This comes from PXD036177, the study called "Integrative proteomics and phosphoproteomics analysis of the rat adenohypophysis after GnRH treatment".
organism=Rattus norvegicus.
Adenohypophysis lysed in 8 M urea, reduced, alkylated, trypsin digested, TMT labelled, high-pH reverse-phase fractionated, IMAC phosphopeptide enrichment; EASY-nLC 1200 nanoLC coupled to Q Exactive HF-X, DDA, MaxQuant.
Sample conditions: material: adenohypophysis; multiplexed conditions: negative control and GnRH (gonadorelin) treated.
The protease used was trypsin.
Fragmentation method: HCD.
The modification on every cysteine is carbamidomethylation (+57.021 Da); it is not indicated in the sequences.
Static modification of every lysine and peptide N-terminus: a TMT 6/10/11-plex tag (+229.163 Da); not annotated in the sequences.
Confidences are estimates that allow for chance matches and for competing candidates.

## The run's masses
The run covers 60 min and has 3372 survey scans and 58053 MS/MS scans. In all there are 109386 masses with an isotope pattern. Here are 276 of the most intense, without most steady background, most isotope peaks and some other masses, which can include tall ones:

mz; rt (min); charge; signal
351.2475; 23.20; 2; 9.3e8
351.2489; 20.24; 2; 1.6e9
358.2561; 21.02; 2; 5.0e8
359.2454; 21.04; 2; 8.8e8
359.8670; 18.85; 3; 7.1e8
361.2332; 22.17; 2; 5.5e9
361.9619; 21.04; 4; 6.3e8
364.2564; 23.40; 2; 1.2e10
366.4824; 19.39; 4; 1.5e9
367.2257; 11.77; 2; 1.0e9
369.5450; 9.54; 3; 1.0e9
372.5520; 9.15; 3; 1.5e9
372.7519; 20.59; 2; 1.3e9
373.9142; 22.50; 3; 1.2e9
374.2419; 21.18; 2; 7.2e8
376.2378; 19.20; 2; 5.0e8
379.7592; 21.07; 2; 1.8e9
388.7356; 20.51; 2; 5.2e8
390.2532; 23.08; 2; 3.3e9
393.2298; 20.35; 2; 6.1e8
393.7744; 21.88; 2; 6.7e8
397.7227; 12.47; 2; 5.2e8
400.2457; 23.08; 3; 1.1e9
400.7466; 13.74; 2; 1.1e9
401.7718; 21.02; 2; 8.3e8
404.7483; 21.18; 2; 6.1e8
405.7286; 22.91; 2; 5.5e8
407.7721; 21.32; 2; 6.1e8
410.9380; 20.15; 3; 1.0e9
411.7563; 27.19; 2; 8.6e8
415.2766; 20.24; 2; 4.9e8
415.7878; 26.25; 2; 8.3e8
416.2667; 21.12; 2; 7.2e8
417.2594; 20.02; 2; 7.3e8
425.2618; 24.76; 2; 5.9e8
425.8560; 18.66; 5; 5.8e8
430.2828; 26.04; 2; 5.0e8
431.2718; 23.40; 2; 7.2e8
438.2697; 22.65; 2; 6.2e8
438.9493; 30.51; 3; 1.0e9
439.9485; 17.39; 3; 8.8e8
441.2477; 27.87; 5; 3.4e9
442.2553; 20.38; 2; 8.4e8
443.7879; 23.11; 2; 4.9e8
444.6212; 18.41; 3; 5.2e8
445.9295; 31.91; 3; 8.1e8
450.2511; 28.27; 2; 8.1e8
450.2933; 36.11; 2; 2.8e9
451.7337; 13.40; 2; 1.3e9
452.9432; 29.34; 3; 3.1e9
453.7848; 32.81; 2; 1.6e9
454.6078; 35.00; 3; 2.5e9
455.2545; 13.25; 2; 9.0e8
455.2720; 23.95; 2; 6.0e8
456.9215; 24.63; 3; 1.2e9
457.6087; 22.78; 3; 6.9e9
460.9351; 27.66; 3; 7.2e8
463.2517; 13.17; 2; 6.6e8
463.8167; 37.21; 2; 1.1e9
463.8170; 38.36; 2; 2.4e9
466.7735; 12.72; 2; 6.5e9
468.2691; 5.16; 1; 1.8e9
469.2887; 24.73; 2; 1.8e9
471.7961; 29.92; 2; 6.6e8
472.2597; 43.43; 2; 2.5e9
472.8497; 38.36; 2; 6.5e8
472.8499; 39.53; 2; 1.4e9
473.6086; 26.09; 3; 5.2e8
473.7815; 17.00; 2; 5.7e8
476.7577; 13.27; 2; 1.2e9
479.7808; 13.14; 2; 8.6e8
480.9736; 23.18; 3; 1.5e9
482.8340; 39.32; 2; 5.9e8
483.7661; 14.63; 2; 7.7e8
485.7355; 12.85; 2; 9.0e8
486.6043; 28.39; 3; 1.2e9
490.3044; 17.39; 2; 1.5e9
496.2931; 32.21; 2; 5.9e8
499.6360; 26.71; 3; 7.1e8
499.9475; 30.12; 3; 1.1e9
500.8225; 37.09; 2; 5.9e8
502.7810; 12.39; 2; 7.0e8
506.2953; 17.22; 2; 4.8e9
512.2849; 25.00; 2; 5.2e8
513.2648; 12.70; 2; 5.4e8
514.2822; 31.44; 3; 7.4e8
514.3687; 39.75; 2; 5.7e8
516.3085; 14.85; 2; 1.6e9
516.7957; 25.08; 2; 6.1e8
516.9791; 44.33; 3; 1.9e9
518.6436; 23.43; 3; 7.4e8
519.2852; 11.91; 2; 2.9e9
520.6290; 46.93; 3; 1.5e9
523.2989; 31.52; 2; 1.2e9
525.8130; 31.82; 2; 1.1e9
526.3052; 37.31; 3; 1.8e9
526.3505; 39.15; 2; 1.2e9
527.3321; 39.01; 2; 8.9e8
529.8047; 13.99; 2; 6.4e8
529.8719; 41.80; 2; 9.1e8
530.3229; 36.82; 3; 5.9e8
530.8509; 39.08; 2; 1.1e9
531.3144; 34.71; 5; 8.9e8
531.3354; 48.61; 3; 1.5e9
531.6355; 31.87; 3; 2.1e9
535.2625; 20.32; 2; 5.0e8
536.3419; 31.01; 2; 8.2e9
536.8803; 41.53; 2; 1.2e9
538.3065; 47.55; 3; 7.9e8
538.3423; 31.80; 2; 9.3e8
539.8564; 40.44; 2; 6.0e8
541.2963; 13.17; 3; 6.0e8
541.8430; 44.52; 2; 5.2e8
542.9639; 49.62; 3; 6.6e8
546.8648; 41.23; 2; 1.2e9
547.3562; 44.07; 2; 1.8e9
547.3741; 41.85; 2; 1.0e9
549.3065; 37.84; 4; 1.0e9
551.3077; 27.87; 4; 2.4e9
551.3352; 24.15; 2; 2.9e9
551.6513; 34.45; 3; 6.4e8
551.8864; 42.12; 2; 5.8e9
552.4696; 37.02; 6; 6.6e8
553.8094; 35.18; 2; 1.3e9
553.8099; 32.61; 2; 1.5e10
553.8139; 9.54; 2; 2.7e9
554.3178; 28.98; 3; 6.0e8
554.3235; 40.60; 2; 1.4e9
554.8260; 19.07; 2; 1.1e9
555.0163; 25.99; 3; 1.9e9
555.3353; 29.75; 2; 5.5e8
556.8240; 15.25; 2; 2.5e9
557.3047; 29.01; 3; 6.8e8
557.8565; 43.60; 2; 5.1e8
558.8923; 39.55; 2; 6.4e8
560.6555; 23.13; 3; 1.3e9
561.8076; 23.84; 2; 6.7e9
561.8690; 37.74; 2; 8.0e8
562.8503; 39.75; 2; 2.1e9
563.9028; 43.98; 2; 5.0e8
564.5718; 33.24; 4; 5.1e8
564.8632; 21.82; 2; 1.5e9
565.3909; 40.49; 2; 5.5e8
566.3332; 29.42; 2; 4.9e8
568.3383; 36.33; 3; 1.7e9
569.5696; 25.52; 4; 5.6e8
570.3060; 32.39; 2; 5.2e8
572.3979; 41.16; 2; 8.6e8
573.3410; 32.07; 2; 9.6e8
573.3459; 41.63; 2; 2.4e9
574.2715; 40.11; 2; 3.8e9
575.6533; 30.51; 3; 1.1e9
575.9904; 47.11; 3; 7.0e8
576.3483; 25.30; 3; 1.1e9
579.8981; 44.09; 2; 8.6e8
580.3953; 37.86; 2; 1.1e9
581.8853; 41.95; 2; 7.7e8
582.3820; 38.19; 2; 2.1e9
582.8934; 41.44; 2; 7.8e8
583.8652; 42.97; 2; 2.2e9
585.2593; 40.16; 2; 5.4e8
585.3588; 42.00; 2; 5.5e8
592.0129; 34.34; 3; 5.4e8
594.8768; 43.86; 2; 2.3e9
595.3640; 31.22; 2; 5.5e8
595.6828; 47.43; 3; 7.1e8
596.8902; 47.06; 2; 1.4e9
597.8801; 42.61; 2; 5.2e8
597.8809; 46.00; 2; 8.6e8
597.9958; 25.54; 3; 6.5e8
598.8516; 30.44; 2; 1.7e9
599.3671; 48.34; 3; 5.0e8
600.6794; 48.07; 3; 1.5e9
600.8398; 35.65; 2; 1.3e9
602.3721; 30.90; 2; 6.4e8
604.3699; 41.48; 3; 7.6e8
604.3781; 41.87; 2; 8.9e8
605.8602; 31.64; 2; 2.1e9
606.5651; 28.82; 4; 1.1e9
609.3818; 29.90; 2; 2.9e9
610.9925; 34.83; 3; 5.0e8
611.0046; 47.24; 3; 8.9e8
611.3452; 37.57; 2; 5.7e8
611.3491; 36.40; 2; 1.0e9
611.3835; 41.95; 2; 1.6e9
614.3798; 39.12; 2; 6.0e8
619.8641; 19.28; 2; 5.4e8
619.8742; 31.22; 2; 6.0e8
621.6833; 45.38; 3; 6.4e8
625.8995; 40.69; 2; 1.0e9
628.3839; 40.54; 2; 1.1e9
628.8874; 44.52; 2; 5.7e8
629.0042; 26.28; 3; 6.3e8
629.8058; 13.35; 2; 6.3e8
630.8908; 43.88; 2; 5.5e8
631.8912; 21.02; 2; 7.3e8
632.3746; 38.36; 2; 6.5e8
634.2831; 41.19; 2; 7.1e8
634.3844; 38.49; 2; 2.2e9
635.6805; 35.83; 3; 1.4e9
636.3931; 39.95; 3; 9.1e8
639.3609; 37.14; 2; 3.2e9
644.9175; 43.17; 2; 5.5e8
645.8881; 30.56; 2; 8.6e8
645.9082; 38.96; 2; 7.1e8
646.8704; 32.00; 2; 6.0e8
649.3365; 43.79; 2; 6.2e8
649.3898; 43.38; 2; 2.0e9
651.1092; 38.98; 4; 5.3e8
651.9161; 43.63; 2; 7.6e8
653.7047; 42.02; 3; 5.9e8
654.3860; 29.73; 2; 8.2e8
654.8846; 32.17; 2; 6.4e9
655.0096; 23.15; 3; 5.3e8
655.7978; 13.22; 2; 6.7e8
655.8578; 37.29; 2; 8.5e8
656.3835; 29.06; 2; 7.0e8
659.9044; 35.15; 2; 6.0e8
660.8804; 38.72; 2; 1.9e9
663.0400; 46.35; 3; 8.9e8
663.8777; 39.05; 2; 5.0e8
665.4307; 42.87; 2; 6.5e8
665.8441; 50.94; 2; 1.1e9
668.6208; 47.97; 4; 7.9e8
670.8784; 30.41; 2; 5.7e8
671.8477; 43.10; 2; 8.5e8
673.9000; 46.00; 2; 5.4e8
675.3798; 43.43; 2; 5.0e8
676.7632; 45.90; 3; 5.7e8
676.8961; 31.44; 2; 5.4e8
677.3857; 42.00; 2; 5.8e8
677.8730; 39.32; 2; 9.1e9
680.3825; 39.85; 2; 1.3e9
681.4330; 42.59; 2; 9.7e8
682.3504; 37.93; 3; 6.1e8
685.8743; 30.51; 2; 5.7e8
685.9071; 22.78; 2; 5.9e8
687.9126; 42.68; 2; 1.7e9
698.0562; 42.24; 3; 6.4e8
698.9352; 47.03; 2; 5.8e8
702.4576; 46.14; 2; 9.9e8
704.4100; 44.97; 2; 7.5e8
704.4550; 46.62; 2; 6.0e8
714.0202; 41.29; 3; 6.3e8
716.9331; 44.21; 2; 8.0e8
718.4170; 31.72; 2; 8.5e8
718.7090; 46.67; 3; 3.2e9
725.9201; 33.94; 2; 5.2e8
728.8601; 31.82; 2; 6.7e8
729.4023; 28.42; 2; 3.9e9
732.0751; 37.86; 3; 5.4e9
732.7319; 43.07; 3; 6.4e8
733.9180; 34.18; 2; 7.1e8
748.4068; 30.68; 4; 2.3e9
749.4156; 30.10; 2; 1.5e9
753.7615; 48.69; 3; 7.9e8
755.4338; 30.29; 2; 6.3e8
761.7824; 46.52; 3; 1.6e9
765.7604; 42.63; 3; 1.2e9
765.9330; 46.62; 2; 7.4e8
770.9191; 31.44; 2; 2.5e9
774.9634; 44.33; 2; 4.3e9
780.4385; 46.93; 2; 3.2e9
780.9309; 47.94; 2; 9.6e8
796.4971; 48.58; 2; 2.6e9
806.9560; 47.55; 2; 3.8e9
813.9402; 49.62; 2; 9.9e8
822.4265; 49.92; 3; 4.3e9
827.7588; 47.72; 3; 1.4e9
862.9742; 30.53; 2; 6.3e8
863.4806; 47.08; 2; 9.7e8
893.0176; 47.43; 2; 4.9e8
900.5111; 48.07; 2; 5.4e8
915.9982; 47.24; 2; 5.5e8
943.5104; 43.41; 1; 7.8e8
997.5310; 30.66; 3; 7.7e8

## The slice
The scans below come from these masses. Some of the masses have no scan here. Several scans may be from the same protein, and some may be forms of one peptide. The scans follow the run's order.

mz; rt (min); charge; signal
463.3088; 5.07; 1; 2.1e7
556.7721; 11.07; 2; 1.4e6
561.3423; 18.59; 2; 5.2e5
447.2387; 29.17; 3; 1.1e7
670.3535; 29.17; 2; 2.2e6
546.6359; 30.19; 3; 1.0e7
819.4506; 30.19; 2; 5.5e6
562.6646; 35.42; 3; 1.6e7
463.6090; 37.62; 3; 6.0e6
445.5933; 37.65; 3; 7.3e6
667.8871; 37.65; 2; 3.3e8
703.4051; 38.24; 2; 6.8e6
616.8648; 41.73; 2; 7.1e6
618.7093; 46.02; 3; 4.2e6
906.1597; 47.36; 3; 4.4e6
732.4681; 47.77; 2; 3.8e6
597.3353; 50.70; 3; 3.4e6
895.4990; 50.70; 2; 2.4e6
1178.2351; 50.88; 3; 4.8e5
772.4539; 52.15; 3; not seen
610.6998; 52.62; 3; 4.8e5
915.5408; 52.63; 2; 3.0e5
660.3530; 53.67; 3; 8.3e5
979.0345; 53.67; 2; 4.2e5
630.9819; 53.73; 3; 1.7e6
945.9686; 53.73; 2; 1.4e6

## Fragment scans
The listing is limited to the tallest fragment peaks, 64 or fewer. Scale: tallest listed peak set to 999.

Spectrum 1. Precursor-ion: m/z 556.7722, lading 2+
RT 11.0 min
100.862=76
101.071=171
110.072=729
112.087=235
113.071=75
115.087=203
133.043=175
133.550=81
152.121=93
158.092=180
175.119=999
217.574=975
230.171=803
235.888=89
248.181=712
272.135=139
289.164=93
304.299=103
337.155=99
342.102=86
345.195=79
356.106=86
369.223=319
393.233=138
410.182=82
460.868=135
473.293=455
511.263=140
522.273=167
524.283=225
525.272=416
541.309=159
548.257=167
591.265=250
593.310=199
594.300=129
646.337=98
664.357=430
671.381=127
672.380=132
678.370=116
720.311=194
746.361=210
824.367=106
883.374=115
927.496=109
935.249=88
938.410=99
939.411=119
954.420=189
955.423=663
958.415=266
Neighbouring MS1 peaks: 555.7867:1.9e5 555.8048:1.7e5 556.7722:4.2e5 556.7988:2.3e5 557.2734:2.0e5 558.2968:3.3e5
Annotation:
175.12: y1
289.16: y2
591.27: y5
720.31: y6
393.23: b1
522.27: b2
593.31: b3
664.36: b4
824.37: b5
938.41: b6
158.09: y1-NH3
272.14: y2-NH3
646.34: b4-H2O
548.26: prec-NH3^2
112.09: imm R-NH3
133.04: imm C(cam)
230.17: intact tag
Sequence: YEAACNR, probability 0.99

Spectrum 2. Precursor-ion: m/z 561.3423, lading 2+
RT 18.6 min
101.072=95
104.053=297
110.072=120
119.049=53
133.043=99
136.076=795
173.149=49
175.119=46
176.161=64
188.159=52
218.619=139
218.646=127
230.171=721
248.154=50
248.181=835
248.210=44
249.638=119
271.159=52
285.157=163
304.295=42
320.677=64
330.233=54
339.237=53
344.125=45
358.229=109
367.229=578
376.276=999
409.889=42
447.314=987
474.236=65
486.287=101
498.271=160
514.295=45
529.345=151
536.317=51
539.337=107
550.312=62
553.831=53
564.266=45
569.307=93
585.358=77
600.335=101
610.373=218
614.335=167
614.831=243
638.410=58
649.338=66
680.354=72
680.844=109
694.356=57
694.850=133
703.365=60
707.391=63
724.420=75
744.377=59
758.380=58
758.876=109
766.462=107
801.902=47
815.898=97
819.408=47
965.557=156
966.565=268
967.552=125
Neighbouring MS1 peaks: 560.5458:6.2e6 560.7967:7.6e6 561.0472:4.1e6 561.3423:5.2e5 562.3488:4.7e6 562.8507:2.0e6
Annotation: none made
Sequence: none found

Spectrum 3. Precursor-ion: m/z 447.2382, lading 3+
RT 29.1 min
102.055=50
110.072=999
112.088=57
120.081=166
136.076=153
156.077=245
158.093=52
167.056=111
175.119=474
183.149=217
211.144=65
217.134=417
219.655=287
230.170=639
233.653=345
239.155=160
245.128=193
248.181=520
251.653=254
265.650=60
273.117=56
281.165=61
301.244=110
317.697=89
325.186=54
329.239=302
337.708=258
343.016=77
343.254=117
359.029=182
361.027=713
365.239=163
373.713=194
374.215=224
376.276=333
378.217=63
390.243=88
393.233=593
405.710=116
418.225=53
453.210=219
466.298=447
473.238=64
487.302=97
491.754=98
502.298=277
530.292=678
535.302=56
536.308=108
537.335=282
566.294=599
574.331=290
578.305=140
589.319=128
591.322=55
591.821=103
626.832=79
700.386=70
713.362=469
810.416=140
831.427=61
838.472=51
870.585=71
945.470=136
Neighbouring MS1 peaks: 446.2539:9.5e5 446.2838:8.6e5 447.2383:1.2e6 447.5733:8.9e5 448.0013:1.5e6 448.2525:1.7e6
Annotation:
175.12: y1
453.21: y3
566.29: y4
713.36: y5
810.42: y6
405.71: y6^2
393.23: b1
530.29: b2
265.65: b2^2
158.09: y1-NH3
273.12: y2-NH3
365.24: a1
502.30: a2
110.07: imm H
112.09: imm R-NH3
120.08: imm F
136.08: imm Y
230.17: intact tag
Sequence: YHPFLYDR, probability 0.99

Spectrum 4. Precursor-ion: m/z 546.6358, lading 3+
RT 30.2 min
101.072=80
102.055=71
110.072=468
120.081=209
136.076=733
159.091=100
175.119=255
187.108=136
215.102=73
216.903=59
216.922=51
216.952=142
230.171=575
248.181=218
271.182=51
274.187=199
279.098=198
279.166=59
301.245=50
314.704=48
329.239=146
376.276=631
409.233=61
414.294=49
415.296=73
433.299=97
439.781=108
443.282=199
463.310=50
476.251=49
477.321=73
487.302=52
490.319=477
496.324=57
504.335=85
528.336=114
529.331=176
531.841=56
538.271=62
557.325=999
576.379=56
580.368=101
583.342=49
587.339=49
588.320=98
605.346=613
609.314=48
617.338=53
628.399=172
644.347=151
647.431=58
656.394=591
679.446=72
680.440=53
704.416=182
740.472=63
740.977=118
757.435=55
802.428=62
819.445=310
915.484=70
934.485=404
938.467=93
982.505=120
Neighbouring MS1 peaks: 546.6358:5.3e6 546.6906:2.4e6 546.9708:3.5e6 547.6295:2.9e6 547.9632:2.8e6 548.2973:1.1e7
Annotation:
376.28: y1
490.32: y2
605.35: y3
704.42: y4
982.51: y6
329.24: b1
443.28: b2
557.33: b3
656.39: b4
934.49: b6
587.34: y3-H2O
588.32: y3-NH3
802.43: b5-NH3
301.25: a1
529.33: a3
628.40: a4
819.45: prec^2
187.11: internal DV-CO
215.10: internal DV
279.10: internal YD
136.08: imm Y
230.17: intact tag
Sequence: VNNVYDVDNK, probability 0.99

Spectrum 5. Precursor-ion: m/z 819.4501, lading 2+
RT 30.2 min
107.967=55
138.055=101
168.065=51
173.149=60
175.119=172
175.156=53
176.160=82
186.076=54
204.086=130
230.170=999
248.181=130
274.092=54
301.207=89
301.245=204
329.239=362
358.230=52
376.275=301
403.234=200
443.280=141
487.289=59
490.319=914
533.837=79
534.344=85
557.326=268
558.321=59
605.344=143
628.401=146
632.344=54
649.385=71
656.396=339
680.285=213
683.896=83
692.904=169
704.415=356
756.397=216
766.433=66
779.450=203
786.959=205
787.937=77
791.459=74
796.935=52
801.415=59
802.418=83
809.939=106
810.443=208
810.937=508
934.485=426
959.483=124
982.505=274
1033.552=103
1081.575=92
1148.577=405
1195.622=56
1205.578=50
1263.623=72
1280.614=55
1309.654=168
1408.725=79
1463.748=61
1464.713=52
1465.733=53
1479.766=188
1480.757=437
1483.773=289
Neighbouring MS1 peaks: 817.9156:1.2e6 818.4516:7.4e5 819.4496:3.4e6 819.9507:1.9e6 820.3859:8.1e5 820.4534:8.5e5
The same neutral mass as scan 4, at another charge and at about the same time. The peaks in common include scan 4's b3, b4, b6, y1, y2, y3, y4 and y6.
Annotation:
376.28: y1
490.32: y2
605.34: y3
704.42: y4
982.51: y6
1081.58: y7
1195.62: y8
1309.65: y9
329.24: b1
443.28: b2
557.33: b3
656.40: b4
934.49: b6
1033.55: b7
1148.58: b8
301.25: a1
628.40: a4
810.44: prec-H2O^2
810.94: prec-NH3^2
230.17: intact tag
Sequence: VNNVYDVDNK, probability 0.99

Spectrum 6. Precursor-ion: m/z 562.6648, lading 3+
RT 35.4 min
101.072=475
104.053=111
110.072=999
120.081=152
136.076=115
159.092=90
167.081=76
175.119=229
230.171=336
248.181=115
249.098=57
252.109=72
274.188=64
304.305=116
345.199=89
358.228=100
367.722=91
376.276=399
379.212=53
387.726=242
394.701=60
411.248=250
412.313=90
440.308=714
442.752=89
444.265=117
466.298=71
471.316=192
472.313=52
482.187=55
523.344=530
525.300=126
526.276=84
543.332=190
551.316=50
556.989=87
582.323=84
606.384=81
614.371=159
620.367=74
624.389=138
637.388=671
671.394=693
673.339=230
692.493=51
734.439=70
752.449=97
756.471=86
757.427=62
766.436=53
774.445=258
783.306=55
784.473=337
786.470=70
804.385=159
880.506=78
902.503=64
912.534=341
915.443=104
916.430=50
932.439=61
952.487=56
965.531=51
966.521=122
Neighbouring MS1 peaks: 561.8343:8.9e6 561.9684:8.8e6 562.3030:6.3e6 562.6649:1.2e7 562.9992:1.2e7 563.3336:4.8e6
Annotation:
376.28: y1
523.34: y2
637.39: y3
774.45: y4
387.73: y4^2
902.50: y5
345.20: b1
444.27: b2
543.33: b3
614.37: b4
671.39: b5
784.47: b6
912.53: b7
525.30: b8^2
582.32: b9^2
620.37: y3-NH3
757.43: y4-NH3
379.21: y4-NH3^2
556.99: prec-NH3^3
252.11: internal HN
101.07: imm Q
110.07: imm H
120.08: imm F
230.17: intact tag
Sequence: DVVAGIQHNFK, probability 0.99

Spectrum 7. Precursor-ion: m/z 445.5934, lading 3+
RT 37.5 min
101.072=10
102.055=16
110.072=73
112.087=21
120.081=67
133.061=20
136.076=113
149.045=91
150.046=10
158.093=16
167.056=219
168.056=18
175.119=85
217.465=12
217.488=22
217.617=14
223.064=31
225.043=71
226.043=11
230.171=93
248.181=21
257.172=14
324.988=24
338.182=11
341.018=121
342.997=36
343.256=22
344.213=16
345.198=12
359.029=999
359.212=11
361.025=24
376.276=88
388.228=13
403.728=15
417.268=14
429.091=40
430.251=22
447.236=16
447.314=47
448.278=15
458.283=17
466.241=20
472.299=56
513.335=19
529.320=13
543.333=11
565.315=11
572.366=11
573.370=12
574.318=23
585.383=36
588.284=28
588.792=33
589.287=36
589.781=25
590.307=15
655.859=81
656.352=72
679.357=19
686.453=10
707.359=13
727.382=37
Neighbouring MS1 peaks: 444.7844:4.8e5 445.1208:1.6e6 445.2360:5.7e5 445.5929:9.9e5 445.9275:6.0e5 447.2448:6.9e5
Annotation:
175.12: y1
338.18: y2
466.24: y3
565.32: y4
679.36: y5
343.26: b1
472.30: b2
585.38: b3
158.09: y1-NH3
101.07: imm Q
102.06: imm E
112.09: imm R-NH3
136.08: imm Y
230.17: intact tag
Sequence: LEIANVQYR, probability 0.90

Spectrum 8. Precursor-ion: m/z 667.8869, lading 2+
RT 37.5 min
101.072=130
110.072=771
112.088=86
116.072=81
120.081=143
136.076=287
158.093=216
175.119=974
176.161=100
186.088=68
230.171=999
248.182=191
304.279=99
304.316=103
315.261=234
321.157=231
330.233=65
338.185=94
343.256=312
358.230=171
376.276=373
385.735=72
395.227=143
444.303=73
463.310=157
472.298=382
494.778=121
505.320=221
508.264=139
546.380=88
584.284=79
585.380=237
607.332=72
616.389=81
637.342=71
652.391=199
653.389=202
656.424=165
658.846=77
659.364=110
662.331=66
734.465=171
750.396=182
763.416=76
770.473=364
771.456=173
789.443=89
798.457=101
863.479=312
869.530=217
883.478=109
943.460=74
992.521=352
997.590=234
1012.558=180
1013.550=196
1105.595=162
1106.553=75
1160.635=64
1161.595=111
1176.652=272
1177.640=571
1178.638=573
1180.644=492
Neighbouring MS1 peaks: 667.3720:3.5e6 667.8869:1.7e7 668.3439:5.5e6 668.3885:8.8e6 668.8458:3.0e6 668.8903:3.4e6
The same neutral mass as scan 7, in a different charge state and at about the same time. Recurring here: scan 7's b1, b2, b3, y1 and y2.
Annotation:
175.12: y1
338.19: y2
750.40: y6
863.48: y7
992.52: y8
343.26: b1
472.30: b2
585.38: b3
656.42: b4
770.47: b5
869.53: b6
997.59: b7
158.09: y1-NH3
321.16: y2-NH3
662.33: y5-NH3
315.26: a1
444.30: a2
659.36: prec-NH3^2
101.07: imm Q
112.09: imm R-NH3
136.08: imm Y
230.17: intact tag
Sequence: LEIANVQYR, probability 0.99

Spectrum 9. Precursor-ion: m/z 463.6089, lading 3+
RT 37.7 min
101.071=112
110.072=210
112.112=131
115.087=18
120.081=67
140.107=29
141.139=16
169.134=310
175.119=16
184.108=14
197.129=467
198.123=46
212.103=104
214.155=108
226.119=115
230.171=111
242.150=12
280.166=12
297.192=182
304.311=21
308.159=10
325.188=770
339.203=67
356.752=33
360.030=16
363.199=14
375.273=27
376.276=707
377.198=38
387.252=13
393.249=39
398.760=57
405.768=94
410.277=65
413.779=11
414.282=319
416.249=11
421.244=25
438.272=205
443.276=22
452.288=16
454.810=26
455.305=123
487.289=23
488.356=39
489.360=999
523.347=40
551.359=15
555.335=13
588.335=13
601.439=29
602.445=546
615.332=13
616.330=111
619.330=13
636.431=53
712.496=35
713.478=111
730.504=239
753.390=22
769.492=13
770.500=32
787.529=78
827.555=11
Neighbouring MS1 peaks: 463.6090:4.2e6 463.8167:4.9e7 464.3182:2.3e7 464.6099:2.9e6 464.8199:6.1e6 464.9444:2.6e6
Annotation:
376.28: y1
489.36: y2
636.43: y3
387.25: y4^2
416.25: b1
487.29: b2
616.33: b3
753.39: b4
377.20: b4^2
588.34: a3
110.07: imm H
120.08: imm F
230.17: intact tag
Sequence: WAEHFIK, probability 0.99

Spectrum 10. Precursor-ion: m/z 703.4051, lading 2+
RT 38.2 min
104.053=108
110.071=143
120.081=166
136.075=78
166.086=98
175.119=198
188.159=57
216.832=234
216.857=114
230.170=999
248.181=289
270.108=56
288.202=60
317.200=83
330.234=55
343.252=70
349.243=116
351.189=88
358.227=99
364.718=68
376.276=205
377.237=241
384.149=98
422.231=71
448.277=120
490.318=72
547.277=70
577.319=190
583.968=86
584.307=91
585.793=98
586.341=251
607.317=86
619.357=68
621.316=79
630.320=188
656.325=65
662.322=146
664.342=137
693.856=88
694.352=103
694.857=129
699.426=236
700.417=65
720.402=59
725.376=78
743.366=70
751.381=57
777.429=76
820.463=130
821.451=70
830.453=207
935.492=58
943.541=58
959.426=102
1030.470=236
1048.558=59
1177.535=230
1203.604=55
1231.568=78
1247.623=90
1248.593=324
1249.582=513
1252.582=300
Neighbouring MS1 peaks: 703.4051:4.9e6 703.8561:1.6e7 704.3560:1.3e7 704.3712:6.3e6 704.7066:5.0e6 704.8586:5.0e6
Annotation:
175.12: y1
820.46: y4
935.49: y5
1048.56: y6
358.23: b1
586.34: b3
330.23: a1
230.17: intact tag
Sequence: QLDQKCR, probability 0.35; alternatively QIDLIQQYR, probability 0.25

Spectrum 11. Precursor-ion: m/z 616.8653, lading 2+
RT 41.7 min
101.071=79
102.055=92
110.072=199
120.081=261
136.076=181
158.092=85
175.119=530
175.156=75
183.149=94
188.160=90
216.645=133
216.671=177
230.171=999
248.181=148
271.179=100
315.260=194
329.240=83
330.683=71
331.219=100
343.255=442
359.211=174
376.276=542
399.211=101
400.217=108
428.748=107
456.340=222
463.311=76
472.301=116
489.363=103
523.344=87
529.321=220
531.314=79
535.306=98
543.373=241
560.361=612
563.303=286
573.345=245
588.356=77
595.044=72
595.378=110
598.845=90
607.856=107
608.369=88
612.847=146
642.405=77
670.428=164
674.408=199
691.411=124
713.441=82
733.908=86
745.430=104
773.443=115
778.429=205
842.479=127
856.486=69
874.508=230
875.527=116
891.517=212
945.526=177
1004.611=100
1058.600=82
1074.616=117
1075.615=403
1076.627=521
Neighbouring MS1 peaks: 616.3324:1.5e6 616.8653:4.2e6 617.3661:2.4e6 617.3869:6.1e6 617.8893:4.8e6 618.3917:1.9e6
Annotation:
175.12: y1
670.43: y6
874.51: y8
359.21: b1
563.30: b3
773.44: b5
945.53: b7
1058.60: b8
158.09: y1-NH3
271.18: y2-NH3
428.75: y8-H2O^2
856.49: b6-H2O
331.22: a1
535.31: a3
607.86: prec-H2O^2
102.06: imm E
120.08: imm F
230.17: intact tag
Sequence: EGFPITALR, probability 0.50; alternatively EGFPITAIR, probability 0.50
Probable second peptide in the scan: LLSMPSK, 2+, precursor 617.39. Ions: y1 376.28, b2 456.34, y2 463.31, b3 543.37, y3 560.36, b4 674.41, y5 778.43, y6 891.52

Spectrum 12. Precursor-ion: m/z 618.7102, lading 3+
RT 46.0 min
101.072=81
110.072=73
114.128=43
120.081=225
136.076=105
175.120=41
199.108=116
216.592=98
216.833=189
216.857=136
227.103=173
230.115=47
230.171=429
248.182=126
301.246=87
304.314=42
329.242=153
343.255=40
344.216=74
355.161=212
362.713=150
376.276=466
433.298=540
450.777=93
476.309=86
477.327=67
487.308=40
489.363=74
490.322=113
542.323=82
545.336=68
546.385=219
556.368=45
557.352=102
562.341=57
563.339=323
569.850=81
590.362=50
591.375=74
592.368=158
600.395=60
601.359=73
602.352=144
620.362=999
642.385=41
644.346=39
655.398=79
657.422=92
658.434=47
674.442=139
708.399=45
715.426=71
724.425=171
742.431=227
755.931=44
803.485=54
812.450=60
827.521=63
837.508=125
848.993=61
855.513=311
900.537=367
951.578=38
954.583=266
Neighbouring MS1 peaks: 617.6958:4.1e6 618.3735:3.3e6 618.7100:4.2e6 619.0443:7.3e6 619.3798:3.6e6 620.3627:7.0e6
Annotation:
376.28: y1
433.30: y2
546.39: y3
674.44: y4
803.49: y5
900.54: y6
450.78: y6^2
344.22: b1
655.40: b4
742.43: b5
855.51: b6
954.58: b7
657.42: y4-NH3
724.43: b5-H2O
837.51: b6-H2O
827.52: a6
355.16: internal PEQ
101.07: imm Q
230.17: intact tag
Sequence: NPTISLVPEQIGK, probability 0.99

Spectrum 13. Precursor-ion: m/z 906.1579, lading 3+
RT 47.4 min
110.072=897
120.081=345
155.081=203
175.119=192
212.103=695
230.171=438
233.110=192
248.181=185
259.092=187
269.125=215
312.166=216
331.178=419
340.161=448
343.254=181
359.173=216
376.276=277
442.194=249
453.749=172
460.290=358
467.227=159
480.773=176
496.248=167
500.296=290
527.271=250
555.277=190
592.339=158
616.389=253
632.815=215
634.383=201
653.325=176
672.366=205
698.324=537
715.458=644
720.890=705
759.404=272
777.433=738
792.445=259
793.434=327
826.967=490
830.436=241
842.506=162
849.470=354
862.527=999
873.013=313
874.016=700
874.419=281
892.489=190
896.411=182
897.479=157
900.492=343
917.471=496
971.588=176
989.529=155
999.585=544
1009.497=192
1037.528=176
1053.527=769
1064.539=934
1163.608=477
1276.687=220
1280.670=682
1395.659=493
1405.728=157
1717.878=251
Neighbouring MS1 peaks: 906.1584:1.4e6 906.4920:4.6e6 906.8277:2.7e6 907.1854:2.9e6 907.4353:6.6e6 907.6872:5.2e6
Annotation:
175.12: y1
460.29: y4
672.37: y6
759.40: y7
830.44: y8
917.47: y9
1064.54: y10
1163.61: y11
1276.69: y12
1405.73: y13
1717.88: y16
616.39: b4
715.46: b5
862.53: b6
999.59: b7
500.30: b7^2
592.34: b9^2
720.89: b11^2
777.43: b12^2
826.97: b13^2
900.49: b14^2
971.59: a7
442.19: internal PSQE
555.28: internal PSQEL
110.07: imm H
120.08: imm F
230.17: intact tag
Sequence: VTSVVFHPSQELVFSASPDATIR, probability 0.99

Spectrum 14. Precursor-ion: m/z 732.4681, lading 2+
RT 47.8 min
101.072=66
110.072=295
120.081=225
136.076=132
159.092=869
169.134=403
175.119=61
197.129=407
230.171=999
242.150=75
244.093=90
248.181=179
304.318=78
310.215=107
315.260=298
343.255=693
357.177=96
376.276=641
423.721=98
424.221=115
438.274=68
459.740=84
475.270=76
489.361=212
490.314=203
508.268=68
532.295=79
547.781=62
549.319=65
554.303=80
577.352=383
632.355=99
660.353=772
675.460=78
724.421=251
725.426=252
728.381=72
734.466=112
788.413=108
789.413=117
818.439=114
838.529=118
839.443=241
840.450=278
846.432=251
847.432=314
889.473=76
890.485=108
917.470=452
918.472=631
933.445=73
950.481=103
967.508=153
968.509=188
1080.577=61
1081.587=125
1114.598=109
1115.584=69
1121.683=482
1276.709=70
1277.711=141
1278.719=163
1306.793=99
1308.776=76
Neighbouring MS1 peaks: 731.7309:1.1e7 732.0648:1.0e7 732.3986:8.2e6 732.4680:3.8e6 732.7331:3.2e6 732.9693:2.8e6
Annotation:
376.28: y1
489.36: y2
675.46: y4
838.53: y5
1121.68: y8
343.26: b1
315.26: a1
136.08: imm Y
230.17: intact tag
Sequence: LPSVYSVIK, probability 0.99
Probable second peptide in the scan: SGTGQWAPVLQDFSNK, 3+, precursor 731.73. Ions: b3 475.27, b4 532.30, y3 577.35, b5 660.35, y4 724.42, y5 839.44, b6 846.43, b7 917.47, y6 967.51, y9 1276.71

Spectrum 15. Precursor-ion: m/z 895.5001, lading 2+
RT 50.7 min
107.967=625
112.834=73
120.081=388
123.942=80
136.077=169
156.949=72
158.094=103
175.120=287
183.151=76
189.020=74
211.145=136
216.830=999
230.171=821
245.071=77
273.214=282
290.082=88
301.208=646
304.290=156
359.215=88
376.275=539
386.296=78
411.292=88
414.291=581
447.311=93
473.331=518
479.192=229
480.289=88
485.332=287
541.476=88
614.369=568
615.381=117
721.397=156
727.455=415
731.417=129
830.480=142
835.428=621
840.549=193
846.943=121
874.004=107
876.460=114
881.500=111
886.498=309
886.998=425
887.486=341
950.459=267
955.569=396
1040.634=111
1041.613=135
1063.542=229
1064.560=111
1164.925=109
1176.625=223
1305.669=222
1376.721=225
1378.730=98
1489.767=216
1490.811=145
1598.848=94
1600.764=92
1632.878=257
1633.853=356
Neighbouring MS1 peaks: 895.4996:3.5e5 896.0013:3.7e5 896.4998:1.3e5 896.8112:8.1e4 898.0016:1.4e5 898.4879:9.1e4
Annotation:
175.12: y1
721.40: y7
835.43: y8
950.46: y9
1063.54: y10
1176.63: y11
1305.67: y12
1376.72: y13
1489.77: y14
301.21: b1
414.29: b2
485.33: b3
614.37: b4
727.46: b5
840.55: b6
955.57: b7
158.09: y1-NH3
1598.85: b14-NH3
273.21: a1
386.30: a2
886.50: prec-H2O^2
887.00: prec-NH3^2
230.17: intact tag
Sequence: ALAELIDNSLSATSR, probability 0.99

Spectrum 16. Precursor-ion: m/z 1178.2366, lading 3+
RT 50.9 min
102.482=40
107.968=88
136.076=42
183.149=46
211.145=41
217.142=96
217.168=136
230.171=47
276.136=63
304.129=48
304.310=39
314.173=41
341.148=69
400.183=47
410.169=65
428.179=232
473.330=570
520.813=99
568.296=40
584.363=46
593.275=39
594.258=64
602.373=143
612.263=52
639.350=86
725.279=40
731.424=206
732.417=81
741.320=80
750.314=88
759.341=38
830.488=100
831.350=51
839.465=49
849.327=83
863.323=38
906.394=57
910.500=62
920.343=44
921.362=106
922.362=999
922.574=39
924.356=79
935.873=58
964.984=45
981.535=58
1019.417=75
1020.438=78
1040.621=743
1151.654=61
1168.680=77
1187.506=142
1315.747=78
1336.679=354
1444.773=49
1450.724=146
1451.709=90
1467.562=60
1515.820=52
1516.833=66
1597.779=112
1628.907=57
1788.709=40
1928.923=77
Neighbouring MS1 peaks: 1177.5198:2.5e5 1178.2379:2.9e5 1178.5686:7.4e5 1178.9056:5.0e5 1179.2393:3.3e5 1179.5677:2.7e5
Annotation: none made
Sequence: unidentified

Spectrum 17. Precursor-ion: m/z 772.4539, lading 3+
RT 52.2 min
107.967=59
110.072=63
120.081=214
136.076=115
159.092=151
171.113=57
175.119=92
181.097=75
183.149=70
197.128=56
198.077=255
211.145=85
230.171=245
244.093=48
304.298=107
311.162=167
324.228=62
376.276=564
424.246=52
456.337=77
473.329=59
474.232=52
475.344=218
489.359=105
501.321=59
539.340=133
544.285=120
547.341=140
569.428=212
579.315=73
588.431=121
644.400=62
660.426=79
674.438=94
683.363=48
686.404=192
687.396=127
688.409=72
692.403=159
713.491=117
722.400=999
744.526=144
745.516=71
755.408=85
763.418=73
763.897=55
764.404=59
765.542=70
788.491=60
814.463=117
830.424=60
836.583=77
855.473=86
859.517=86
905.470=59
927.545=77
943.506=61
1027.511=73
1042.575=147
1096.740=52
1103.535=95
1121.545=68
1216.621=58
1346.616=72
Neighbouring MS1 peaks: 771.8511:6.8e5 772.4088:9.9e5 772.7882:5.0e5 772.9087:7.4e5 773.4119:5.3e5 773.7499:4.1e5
Annotation:
376.28: y1
475.34: y2
588.43: y3
744.53: y5
501.32: b3
686.40: b5
814.46: b6
927.55: b7
1042.58: b8
473.33: a3
159.09: imm W
230.17: intact tag
Sequence: SALANQIDWTEIGVIVK, probability 0.99

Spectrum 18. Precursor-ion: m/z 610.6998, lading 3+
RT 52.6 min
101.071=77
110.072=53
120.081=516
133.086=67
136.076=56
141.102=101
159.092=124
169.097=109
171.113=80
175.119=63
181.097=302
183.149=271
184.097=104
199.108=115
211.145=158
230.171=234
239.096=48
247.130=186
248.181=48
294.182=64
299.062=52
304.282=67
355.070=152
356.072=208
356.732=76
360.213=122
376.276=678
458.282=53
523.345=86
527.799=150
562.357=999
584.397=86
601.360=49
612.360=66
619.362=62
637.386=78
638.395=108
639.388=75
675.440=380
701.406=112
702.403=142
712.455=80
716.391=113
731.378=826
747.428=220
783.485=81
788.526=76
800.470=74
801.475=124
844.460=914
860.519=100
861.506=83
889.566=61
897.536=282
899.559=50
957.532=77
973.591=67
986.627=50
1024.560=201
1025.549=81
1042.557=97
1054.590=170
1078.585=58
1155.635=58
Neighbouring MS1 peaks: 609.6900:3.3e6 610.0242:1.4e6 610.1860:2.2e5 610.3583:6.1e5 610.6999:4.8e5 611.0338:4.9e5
Annotation:
376.28: y1
562.36: y2
675.44: y3
788.53: y4
889.57: y5
986.63: y6
458.28: b2
731.38: b5
844.46: b6
1042.56: b8
1155.64: b9
1024.56: b8-H2O
171.11: internal IG
181.10: internal PT-H2O
183.15: internal LP-CO
199.11: internal PT
211.15: internal LP
159.09: imm W
230.17: intact tag
Sequence: DIGTDLPTLLWK, probability 0.99

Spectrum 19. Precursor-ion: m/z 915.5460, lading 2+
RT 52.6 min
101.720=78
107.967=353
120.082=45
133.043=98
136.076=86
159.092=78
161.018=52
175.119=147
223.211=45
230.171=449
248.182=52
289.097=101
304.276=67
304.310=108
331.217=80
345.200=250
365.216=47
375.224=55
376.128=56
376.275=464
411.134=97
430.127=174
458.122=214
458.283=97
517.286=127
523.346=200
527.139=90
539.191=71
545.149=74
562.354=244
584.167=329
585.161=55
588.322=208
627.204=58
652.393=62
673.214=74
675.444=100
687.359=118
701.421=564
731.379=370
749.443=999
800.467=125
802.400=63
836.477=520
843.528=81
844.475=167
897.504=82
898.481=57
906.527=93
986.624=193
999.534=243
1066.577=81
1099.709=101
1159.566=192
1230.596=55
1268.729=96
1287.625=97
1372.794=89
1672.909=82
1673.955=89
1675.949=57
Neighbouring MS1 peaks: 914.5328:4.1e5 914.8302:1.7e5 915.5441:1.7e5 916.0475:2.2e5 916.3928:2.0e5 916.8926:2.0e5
The same neutral mass as scan 18, at another charge and at about the same time. The peaks in common include scan 18's b2, b5, b6, y1, y2, y3 and y6.
Annotation:
376.28: y1
562.35: y2
675.44: y3
986.62: y6
1099.71: y7
1372.79: y10
345.20: b1
458.28: b2
731.38: b5
844.48: b6
1268.73: b10
906.53: prec-H2O^2
159.09: imm W
230.17: intact tag
Sequence: DIGTDLPTLLWK, probability 0.99

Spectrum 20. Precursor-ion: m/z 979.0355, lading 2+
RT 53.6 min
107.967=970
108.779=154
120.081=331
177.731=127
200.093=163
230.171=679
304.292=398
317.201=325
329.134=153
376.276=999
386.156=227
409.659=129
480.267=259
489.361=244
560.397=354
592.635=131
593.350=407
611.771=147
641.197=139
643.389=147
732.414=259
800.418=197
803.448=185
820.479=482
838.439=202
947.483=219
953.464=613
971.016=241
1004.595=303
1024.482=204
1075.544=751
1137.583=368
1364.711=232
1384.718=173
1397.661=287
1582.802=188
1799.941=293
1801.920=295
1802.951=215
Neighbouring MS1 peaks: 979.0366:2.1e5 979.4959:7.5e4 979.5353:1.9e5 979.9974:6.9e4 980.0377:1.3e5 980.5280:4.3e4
Annotation:
376.28: y1
489.36: y2
560.40: y3
820.48: y5
1004.60: y7
1364.71: y10
317.20: b1
480.27: b2
593.35: b3
838.44: b5
953.46: b6
1137.58: b8
1397.66: b10
803.45: y5-NH3
230.17: intact tag
Sequence: SYLNMDAIMEAIK, probability 0.99

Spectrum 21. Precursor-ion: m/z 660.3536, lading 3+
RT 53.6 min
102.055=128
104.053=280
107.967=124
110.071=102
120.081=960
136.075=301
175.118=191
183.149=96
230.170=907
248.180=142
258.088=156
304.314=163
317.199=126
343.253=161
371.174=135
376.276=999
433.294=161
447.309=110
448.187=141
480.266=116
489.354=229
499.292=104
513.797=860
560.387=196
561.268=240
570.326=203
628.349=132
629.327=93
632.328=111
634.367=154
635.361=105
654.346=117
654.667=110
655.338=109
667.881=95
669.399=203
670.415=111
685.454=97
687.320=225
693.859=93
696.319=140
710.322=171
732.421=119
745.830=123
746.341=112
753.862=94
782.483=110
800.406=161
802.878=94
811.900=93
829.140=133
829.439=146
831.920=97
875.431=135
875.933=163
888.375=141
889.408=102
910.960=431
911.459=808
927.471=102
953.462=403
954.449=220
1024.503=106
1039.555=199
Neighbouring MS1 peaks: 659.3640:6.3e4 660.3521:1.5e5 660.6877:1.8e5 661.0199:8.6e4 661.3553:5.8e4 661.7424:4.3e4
Relative to scan 20, the neutral mass is about 21.98 Da heavier. The peaks in common include scan 20's b1, b2, b6, y1, y2 and y3.
Annotation:
376.28: y1
489.35: y2
560.39: y3
513.80: y7^2
693.86: y10^2
831.92: y12^2
317.20: b1
480.27: b2
953.46: b6
1024.50: b7
654.35: prec-H2O^3
654.67: prec-NH3^3
104.05: imm M
136.08: imm Y
230.17: intact tag
Sequence: SYLNMDAIMEAIK with a sodium ion in place of a proton (+21.982 Da); the site is not settled, probability 0.90

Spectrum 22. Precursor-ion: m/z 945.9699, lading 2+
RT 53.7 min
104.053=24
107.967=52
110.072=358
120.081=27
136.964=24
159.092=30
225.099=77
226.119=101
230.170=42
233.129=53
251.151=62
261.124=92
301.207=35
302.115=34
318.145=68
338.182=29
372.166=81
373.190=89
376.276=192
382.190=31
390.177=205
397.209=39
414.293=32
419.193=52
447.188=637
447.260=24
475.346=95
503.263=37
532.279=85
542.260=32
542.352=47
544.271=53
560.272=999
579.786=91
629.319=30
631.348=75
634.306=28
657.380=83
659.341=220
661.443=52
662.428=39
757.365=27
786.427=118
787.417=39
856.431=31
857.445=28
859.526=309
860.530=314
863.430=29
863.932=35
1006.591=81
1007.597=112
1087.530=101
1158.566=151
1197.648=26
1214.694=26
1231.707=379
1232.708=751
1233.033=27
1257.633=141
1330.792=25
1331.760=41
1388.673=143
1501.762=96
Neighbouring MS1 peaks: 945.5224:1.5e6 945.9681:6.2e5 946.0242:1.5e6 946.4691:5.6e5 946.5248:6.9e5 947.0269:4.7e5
Annotation:
390.18: y3
503.26: y4
634.31: y5
301.21: b1
414.29: b2
542.35: b3
657.38: b4
786.43: b5
1087.53: b7
1158.57: b8
1257.63: b9
1388.67: b10
1501.76: b11
863.43: b13^2
372.17: y3-H2O
338.18: internal LHS
382.19: internal MLH
104.05: imm M
110.07: imm H
120.08: imm F
159.09: imm W
230.17: intact tag
863.93: b13^2 isotope
Sequence: ALQDEWDAVMLHSF, probability 0.99

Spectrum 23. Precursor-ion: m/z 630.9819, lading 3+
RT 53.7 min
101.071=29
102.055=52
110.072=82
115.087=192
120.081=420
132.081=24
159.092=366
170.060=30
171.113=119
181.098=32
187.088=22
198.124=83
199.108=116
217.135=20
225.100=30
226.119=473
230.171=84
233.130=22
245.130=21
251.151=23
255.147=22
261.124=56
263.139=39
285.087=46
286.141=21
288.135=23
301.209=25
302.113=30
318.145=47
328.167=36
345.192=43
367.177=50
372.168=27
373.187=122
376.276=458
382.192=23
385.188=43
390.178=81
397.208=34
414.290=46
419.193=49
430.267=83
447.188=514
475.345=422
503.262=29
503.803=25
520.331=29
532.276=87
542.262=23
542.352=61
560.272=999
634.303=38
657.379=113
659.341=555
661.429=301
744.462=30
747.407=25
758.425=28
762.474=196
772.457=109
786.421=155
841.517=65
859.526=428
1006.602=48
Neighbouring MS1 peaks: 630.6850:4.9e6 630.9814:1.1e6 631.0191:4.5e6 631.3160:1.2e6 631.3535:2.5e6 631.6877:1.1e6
Same neutral mass as scan 22, at another charge and at about the same time. Shared peaks include that scan's b1, b2, b3, b4, b5, y3, y4 and y5.
Annotation:
390.18: y3
503.26: y4
634.30: y5
301.21: b1
414.29: b2
542.35: b3
657.38: b4
786.42: b5
372.17: y3-H2O
758.43: a5
101.07: imm Q
102.06: imm E
110.07: imm H
120.08: imm F
159.09: imm W
230.17: intact tag
Sequence: ALQDEWDAVMLHSF, probability 0.85

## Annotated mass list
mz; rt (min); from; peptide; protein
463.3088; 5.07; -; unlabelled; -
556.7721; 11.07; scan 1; YEAACNR; Ilkap
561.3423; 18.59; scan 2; unlabelled; -
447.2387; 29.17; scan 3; YHPFLYDR; Smchd1
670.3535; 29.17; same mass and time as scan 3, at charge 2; YHPFLYDR; Smchd1
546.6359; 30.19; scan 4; VNNVYDVDNK; Nemf
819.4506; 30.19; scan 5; VNNVYDVDNK; Nemf
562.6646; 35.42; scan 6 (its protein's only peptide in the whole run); DVVAGIQHNFK; Nt5dc1 (rests on one peptide)
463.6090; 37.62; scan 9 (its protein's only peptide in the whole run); WAEHFIK; Maneal (rests on one peptide)
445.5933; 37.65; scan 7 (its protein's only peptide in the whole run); LEIANVQYR; Cd59 (rests on one peptide)
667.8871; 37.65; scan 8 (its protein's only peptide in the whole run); LEIANVQYR; Cd59 (rests on one peptide)
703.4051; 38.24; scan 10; QLDQKCR (only a guess); -
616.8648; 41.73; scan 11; EGFPITALR (I or L uncertain); Cdk9 (or a close relative)
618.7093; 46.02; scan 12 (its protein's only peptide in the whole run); NPTISLVPEQIGK; Tom1l1 (rests on one peptide)
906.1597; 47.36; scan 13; VTSVVFHPSQELVFSASPDATIR; Prpf19
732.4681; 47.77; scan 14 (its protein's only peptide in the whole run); LPSVYSVIK; Slc35b3 (rests on one peptide)
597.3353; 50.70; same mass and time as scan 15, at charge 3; ALAELIDNSLSATSR; Smchd1
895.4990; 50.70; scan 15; ALAELIDNSLSATSR; Smchd1
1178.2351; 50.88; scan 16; unlabelled; -
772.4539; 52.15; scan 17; SALANQIDWTEIGVIVK; Nemf
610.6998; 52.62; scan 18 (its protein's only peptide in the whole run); DIGTDLPTLLWK; Cdkal1 (rests on one peptide)
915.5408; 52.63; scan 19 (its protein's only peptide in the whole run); DIGTDLPTLLWK; Cdkal1 (rests on one peptide)
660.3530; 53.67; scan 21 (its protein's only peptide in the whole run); SYLNMDAIMEAIK with a sodium ion in place of a proton (+21.982 Da) (unlocalised); Pcca (rests on one peptide)
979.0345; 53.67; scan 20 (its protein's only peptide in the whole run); SYLNMDAIMEAIK; Pcca (rests on one peptide)
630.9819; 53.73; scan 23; ALQDEWDAVMLHSF; Prpf19
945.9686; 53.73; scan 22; ALQDEWDAVMLHSF; Prpf19

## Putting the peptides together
- Scans 3 and 15: 2 peptides of Structural maintenance of chromosomes flexible hinge domain containing 1 (Smchd1, A0A8I6GAU4). These scans cover residues 230-244 and 515-522 of its 2092 residues.
- Scans 4, 5 and 17: 2 peptides of Ribosome quality control complex subunit NEMF (Nemf, A0A8I6A9M7). These scans cover residues 27-36 and 368-384 of its 1066 residues.
- Scans 13, 22 and 23: 2 peptides of Pre-mRNA-processing factor 19 (Prpf19, Q9JMJ4). These scans cover residues 77-90 and 267-289 of its 504 residues.